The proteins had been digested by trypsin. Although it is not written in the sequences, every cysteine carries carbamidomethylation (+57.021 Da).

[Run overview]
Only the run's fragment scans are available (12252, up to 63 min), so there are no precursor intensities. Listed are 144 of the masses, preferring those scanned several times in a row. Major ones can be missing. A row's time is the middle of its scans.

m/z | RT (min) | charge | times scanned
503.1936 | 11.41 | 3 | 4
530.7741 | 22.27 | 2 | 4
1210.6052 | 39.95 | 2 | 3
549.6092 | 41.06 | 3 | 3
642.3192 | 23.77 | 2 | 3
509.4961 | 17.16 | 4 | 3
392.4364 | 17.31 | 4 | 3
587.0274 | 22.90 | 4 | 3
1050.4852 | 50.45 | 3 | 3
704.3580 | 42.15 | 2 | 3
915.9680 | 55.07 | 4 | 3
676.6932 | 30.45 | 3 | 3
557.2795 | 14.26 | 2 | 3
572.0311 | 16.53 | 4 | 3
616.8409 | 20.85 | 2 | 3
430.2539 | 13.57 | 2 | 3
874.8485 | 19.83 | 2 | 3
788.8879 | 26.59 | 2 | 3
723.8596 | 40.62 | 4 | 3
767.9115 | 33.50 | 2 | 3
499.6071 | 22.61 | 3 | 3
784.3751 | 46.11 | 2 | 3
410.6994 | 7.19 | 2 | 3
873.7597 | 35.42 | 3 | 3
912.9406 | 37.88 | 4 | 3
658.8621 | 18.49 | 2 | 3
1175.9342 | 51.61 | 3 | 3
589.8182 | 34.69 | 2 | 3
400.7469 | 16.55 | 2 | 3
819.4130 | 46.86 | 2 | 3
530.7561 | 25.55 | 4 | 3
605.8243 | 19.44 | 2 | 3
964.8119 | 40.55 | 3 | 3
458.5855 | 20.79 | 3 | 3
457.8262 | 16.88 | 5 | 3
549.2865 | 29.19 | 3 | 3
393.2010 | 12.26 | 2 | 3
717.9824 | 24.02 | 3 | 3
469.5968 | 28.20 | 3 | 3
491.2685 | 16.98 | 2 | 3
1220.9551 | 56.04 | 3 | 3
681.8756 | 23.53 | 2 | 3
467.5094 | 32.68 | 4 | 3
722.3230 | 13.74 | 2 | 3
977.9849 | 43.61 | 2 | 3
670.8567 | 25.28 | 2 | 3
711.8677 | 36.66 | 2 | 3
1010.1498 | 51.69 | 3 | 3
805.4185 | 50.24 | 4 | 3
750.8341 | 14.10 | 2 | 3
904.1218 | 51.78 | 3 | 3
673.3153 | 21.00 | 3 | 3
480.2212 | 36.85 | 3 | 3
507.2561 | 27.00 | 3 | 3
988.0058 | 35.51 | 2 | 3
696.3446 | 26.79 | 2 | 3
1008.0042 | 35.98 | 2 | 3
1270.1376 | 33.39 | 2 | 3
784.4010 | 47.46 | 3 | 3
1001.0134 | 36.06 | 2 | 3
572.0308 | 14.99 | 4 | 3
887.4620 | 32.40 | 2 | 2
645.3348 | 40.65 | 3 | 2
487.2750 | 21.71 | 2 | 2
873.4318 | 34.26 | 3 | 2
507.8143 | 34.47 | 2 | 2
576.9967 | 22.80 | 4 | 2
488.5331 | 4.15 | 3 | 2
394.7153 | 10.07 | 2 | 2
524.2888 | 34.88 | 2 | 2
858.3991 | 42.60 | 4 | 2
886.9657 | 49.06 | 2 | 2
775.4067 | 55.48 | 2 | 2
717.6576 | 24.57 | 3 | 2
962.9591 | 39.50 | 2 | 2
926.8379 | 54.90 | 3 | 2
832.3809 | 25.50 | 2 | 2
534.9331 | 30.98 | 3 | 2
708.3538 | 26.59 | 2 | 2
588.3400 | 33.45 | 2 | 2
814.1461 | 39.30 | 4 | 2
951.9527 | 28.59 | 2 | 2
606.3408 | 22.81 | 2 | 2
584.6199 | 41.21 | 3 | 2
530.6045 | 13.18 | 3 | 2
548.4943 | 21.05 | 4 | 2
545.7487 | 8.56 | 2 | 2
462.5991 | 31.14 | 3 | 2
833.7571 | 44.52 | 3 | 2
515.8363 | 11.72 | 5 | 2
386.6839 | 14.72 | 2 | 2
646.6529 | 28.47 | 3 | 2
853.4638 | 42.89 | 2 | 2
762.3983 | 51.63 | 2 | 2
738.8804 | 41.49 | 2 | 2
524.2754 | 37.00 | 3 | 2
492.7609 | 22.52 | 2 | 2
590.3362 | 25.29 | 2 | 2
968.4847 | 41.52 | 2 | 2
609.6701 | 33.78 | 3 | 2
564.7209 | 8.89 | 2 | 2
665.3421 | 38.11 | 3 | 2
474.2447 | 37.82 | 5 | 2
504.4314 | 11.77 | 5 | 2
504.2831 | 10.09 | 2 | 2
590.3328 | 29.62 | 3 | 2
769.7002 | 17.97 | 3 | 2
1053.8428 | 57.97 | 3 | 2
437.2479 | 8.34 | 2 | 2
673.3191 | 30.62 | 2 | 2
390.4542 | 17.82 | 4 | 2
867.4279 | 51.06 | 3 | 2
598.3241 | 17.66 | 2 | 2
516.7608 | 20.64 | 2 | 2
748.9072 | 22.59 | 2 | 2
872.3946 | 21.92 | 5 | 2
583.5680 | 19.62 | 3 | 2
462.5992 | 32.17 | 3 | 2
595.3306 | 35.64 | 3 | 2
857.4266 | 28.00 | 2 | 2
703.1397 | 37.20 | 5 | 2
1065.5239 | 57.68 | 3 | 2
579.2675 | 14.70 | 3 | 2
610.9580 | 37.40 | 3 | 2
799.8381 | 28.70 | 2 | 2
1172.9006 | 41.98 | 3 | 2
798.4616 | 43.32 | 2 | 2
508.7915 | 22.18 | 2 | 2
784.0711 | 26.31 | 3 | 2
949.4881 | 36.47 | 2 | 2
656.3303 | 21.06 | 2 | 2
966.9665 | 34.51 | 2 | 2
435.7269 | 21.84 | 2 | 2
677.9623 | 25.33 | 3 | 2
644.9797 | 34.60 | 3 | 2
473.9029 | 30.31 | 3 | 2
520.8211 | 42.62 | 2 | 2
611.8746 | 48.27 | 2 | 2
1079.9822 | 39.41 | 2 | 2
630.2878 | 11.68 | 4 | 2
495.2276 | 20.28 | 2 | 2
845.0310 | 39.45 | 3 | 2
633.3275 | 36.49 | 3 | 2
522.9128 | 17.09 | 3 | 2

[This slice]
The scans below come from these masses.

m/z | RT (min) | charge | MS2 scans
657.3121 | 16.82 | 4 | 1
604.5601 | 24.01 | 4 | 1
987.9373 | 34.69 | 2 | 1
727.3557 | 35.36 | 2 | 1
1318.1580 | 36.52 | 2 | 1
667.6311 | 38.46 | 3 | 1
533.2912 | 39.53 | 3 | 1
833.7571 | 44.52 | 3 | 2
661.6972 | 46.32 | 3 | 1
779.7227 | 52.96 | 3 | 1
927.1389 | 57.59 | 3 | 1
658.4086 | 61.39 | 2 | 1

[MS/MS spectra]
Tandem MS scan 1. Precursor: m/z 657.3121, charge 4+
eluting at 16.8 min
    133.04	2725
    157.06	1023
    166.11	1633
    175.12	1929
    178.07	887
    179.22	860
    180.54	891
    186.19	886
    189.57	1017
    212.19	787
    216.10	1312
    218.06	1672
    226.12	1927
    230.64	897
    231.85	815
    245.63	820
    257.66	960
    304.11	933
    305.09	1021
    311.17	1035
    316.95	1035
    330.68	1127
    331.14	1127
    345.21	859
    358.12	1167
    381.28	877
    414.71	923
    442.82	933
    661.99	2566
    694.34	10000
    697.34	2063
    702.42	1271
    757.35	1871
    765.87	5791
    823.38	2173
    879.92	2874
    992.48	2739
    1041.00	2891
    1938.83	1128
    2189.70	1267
Best candidate: IGCSQPPQIDHGTINSSSSAEERR (probable, 90%)
What each peak is: {"175.12": "y1", "166.11": "y2 2+", "230.64": "y3 2+", "330.68": "y5 2+", "697.34": "y13 2+", "765.87": "y14 2+", "823.38": "y15 2+", "879.92": "y16 2+", "992.48": "y18 2+", "661.99": "y18 3+", "1041.00": "y19 2+", "694.34": "y19 3+", "331.14": "b3", "757.35": "y14-NH3 2+", "216.10": "SQ internal", "218.06": "GC internal", "226.12": "QP internal", "305.09": "GCS internal", "133.04": "imm. C(cam)"}

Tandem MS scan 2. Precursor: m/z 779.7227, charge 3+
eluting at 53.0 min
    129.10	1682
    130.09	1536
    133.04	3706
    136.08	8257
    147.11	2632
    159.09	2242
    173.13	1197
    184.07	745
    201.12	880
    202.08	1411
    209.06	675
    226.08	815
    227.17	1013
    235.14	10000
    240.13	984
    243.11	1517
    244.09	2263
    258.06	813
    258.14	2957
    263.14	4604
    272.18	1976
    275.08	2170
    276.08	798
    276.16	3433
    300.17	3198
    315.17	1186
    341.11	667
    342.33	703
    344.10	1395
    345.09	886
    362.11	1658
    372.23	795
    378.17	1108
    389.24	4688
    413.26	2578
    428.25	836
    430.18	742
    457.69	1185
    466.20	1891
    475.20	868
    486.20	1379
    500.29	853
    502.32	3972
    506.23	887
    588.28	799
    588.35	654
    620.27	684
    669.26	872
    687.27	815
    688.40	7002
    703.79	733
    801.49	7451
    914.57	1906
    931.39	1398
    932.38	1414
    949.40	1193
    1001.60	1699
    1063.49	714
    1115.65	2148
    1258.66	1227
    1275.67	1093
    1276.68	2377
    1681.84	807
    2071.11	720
Best candidate: YVDQNQNSICNSLLWLIEK (possible, 50%); alternatively YVDQNQNSICNSLLWLLEK (possible, 50%)
These differ only by I and L, which have the same mass.
What each peak is under the best match: {"147.11": "y1", "276.16": "y2", "389.24": "y3", "502.32": "y4", "688.40": "y5", "801.49": "y6", "914.57": "y7", "1001.60": "y8", "1115.65": "y9", "1275.67": "y10", "263.14": "b2", "378.17": "b3", "506.23": "b4", "620.27": "b5", "949.40": "b8", "129.10": "y1-H2O", "130.09": "y1-NH3", "258.14": "y2-H2O", "1258.66": "y10-NH3", "931.39": "b8-H2O", "932.38": "b8-NH3", "235.14": "a2", "173.13": "SI-CO internal", "184.07": "NS-H2O internal", "201.12": "SI internal", "202.08": "NS internal", "227.17": "LL internal", "243.11": "QN internal", "244.09": "DQ internal", "272.18": "LW-CO internal", "275.08": "CN internal", "300.17": "LW internal", "315.17": "NSI internal", "344.10": "CNS-H2O internal", "362.11": "CNS internal", "413.26": "LLW internal", "428.25": "NSLL internal", "486.20": "DQNQ internal", "500.29": "SLLW internal", "133.04": "imm. C(cam)", "136.08": "imm. Y", "159.09": "imm. W"}

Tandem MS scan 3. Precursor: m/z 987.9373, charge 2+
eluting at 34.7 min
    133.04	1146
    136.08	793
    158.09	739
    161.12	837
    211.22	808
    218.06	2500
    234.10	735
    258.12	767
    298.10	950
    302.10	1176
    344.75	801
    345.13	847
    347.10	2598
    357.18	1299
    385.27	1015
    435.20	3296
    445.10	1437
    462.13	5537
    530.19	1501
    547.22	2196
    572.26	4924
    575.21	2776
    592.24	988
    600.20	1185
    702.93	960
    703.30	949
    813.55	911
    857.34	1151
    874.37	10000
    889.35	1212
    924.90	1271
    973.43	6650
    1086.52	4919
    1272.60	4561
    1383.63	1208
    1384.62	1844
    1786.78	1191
Best candidate: CGEDLQWLVGNMHCQK (confident, 99%)
What each peak is: {"435.20": "y3", "572.26": "y4", "703.30": "y5", "874.37": "y7", "973.43": "y8", "1086.52": "y9", "1272.60": "y10", "218.06": "b2", "347.10": "b3", "462.13": "b4", "575.21": "b5", "889.35": "b7", "857.34": "y7-NH3", "1383.63": "y11-NH3", "133.04": "a1", "547.22": "a5", "298.10": "HC internal", "302.10": "GED internal", "357.18": "DLQ internal"}

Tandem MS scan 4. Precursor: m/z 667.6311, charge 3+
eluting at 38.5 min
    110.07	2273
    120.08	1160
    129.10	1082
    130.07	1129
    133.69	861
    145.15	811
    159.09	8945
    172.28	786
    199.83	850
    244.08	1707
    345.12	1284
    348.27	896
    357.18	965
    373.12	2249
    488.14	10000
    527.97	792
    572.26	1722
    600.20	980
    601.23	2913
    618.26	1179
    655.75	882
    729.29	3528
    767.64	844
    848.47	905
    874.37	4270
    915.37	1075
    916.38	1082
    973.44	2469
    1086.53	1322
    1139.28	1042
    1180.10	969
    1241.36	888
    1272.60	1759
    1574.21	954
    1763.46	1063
Against scan 3, the neutral mass is about 26.01 Da heavier. Recurring here: that scan's y4, y7, y8, y9 and y10. Moved by the same mass: scan 3's b2 to 244.08, b3 to 373.12, b4 to 488.14, b5 to 601.23, b7 to 915.37.
Best candidate: [Delta:H(2)C(2)]-CGEDLQWLVGNMHCQK (probable, 90%)
What each peak is: {"572.26": "y4", "874.37": "y7", "973.44": "y8", "1086.53": "y9", "1272.60": "y10", "244.08": "b2", "373.12": "b3", "488.14": "b4", "601.23": "b5", "729.29": "b6", "915.37": "b7", "129.10": "y1-H2O", "345.12": "a3", "357.18": "DLQ internal", "110.07": "imm. H", "159.09": "imm. W", "916.38": "b7 isotope"}

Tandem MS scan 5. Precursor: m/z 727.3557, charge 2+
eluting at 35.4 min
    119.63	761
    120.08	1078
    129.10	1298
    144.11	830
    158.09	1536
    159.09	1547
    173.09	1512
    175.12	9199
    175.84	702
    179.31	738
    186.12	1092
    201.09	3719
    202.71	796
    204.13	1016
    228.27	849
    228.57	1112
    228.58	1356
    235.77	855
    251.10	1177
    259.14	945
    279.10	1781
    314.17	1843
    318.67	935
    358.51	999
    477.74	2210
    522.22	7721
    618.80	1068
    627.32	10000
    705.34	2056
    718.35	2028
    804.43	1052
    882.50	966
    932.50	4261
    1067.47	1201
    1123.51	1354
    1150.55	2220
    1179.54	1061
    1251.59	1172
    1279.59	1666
Best candidate: AELADQAASWLTR with a sodium ion in place of a proton (+21.982 Da); the site is not settled (possible, 40%)
What each peak is: {"175.12": "y1", "804.43": "y7", "932.50": "y8", "627.32": "y11 2+", "201.09": "b2", "314.17": "b3", "522.22": "b5", "1279.59": "b12", "158.09": "y1-NH3", "259.14": "y2-NH3", "1123.51": "y10-NH3", "618.80": "y11-NH3 2+", "173.09": "a2", "1251.59": "a12", "718.35": "parent-H2O 2+", "159.09": "imm. W"}

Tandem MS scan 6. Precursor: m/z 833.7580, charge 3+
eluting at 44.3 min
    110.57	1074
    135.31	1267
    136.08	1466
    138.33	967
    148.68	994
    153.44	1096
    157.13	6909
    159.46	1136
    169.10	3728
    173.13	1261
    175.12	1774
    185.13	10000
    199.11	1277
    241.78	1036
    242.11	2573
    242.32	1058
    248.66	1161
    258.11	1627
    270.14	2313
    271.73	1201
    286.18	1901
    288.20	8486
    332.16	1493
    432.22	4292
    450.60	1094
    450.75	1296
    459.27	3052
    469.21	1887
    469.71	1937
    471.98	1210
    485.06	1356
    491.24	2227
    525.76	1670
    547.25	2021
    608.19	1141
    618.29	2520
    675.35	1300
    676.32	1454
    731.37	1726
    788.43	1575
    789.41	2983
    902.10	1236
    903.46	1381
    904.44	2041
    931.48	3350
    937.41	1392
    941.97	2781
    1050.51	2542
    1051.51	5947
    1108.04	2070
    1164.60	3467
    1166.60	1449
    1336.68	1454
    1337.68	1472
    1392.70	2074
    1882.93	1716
Best candidate: AITPAYPANHADIIFDITDGN[Deamidated]LR (possible, 40%)
What each peak is: {"175.12": "y1", "288.20": "y2", "676.32": "y6", "789.41": "y7", "904.44": "y8", "1051.51": "y9", "1164.60": "y10", "1392.70": "y12", "1882.93": "y17", "941.97": "y17 2+", "185.13": "b2", "286.18": "b3", "1050.51": "y19-NH3 2+", "903.46": "b17-H2O 2+", "157.13": "a2", "169.10": "PA internal", "199.11": "TP internal", "270.14": "TPA internal", "332.16": "PAY internal", "491.24": "PANHA internal", "136.08": "imm. Y"}

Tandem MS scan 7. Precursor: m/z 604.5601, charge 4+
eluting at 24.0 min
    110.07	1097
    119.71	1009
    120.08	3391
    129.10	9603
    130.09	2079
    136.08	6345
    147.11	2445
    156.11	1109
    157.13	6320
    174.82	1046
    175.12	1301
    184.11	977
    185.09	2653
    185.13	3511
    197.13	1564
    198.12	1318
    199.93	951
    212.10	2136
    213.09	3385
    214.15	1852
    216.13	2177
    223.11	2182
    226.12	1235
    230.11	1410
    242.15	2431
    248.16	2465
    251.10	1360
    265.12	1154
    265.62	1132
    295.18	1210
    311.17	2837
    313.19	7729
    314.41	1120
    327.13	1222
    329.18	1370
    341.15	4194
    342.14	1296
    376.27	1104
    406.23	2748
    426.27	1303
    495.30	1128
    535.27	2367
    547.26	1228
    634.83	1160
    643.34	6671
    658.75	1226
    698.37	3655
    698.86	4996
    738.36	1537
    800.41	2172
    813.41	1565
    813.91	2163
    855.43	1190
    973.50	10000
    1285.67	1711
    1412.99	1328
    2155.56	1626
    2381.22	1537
Best candidate: AIQISYNPDQPSKPNNIESATK (probable, 90%)
What each peak is: {"147.11": "y1", "248.16": "y2", "406.23": "y4", "535.27": "y5", "973.50": "y9", "1285.67": "y12", "643.34": "y12 2+", "813.41": "y15 2+", "185.13": "b2", "313.19": "b3", "426.27": "b4", "129.10": "y1-H2O", "130.09": "y1-NH3", "634.83": "y12-NH3 2+", "698.37": "y13-H2O 2+", "698.86": "y13-NH3 2+", "295.18": "b3-H2O", "495.30": "b5-H2O", "157.13": "a2", "184.11": "NP-CO internal", "185.09": "PS internal", "198.12": "QP-CO internal", "212.10": "NP internal", "213.09": "PD internal", "214.15": "IQ-CO internal", "216.13": "SK internal", "223.11": "SY-CO internal", "226.12": "QP internal", "242.15": "IQ internal", "251.10": "SY internal", "311.17": "QIS-H2O internal", "327.13": "NPD internal", "329.18": "QIS internal", "341.15": "PDQ internal", "136.08": "imm. Y", "813.91": "y15 2+ isotope"}

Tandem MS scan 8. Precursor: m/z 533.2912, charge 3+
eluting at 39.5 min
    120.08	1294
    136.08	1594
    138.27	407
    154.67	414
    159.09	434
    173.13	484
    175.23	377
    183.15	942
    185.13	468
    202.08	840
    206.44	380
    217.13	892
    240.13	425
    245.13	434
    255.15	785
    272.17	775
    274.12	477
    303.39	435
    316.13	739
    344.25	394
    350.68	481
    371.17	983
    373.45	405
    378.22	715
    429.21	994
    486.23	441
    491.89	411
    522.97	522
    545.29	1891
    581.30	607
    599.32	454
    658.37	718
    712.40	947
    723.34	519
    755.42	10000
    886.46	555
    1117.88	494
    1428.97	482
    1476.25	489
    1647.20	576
Best candidate: VAINSNIMPICLPR (probable, 90%)
What each peak is: {"272.17": "y2", "545.29": "y4", "658.37": "y5", "755.42": "y6", "378.22": "y6 2+", "886.46": "y7", "599.32": "b6", "712.40": "b7", "255.15": "y2-NH3", "581.30": "b6-H2O", "185.13": "AI internal", "202.08": "NS internal", "274.12": "IC internal", "316.13": "NSN internal", "371.17": "PIC internal", "429.21": "INSN internal"}

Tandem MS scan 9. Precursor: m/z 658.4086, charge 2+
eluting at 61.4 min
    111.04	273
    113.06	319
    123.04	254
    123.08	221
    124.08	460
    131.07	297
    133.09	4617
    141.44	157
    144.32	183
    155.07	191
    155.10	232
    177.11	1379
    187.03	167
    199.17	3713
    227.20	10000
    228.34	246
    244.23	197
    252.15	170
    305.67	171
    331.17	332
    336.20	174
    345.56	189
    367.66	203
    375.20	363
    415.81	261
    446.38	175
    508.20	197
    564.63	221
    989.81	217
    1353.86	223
Best candidate: no peptide assigned

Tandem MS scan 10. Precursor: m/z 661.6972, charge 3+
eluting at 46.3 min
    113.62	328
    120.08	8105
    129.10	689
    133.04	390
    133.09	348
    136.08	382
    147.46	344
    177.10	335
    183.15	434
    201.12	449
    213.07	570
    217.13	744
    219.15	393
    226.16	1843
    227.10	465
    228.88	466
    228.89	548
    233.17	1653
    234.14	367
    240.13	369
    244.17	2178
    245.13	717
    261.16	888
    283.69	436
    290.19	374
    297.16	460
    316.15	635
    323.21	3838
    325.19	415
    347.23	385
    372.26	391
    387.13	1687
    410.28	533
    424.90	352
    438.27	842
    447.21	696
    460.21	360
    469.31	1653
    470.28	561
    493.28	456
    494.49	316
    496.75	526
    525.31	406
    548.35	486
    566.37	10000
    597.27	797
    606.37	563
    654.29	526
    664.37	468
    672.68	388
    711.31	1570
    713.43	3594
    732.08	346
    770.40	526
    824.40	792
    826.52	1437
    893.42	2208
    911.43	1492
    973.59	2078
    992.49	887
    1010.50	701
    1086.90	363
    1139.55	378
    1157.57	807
Best candidate: CPEPLGGLSVFIFPPKPK (probable, 95%)
What each peak is: {"244.17": "y2", "372.26": "y3", "469.31": "y4", "566.37": "y5", "283.69": "y5 2+", "713.43": "y6", "826.52": "y7", "973.59": "y8", "387.13": "b3", "597.27": "b5", "654.29": "b6", "711.31": "b7", "824.40": "b8", "911.43": "b9", "1010.50": "b10", "1157.57": "b11", "129.10": "y1-H2O", "226.16": "y2-H2O", "893.42": "b9-H2O", "992.49": "b10-H2O", "1139.55": "b11-H2O", "133.04": "a1", "201.12": "LS internal", "217.13": "FP-CO internal", "227.10": "PE internal", "233.17": "FI-CO internal", "245.13": "FP internal", "261.16": "FI internal", "323.21": "PPK internal", "325.19": "PLGG internal", "438.27": "PLGGL internal", "470.28": "FPPK internal", "525.31": "PLGGLS internal", "120.08": "imm. F"}

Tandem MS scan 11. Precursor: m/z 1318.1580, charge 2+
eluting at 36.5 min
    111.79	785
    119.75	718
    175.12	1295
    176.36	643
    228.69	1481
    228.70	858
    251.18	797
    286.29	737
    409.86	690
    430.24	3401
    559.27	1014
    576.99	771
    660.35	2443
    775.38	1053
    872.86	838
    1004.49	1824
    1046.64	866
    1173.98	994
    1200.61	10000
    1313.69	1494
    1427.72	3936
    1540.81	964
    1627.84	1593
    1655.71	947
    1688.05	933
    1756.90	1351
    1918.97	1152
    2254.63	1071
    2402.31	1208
Best candidate: DKLSDSAYQSINIPVTQDMVPSAR (confident, 99%)
What each peak is: {"175.12": "y1", "430.24": "y4", "660.35": "y6", "775.38": "y7", "1004.49": "y9", "1200.61": "y11", "1313.69": "y12", "1427.72": "y13", "1540.81": "y14", "1627.84": "y15", "1918.97": "y17", "559.27": "b5"}

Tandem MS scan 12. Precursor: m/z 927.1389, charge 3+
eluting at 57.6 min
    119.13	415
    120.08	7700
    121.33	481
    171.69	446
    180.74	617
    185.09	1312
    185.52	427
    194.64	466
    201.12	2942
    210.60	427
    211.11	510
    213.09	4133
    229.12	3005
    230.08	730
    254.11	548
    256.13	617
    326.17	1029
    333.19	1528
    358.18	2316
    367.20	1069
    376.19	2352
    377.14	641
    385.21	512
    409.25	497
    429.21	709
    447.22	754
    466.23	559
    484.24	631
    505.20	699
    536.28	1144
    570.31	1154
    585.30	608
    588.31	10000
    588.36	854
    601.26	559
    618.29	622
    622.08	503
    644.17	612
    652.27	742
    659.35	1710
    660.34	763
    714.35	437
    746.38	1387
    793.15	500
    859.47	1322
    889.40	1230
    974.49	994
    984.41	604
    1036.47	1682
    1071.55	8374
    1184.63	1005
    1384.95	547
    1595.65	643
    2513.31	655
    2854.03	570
Best candidate: EVFAPSSIFQDNFLIPDISAPGTWK (probable, 90%)
What each peak is: {"333.19": "y2", "588.31": "y5", "659.35": "y6", "746.38": "y7", "859.47": "y8", "974.49": "y9", "1071.55": "y10", "536.28": "y10 2+", "1184.63": "y11", "229.12": "b2", "376.19": "b3", "447.22": "b4", "570.31": "y5-H2O", "211.11": "b2-H2O", "358.18": "b3-H2O", "429.21": "b4-H2O", "201.12": "a2", "185.09": "PS internal", "213.09": "PD internal", "230.08": "DN internal", "256.13": "APS internal", "326.17": "IPD internal", "377.14": "DNF internal", "385.21": "PSSI internal", "484.24": "PDISA internal", "505.20": "FQDN internal", "120.08": "imm. F"}

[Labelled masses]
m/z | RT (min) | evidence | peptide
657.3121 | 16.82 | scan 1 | IGCSQPPQIDHGTINSSSSAEERR
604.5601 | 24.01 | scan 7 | AIQISYNPDQPSKPNNIESATK
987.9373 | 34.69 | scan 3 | CGEDLQWLVGNMHCQK
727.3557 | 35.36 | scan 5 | AELADQAASWLTR with a sodium ion in place of a proton (+21.982 Da) (unlocalised) (only a guess)
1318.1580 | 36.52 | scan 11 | DKLSDSAYQSINIPVTQDMVPSAR
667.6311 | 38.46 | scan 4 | [Delta:H(2)C(2)]-CGEDLQWLVGNMHCQK
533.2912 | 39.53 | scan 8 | VAINSNIMPICLPR
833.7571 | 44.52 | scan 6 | AITPAYPANHADIIFDITDGN[Deamidated]LR (only a guess)
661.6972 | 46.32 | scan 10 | CPEPLGGLSVFIFPPKPK
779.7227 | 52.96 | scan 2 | YVDQNQNSICNSLLWLIEK (I or L uncertain)
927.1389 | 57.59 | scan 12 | EVFAPSSIFQDNFLIPDISAPGTWK
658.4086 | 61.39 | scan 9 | unassigned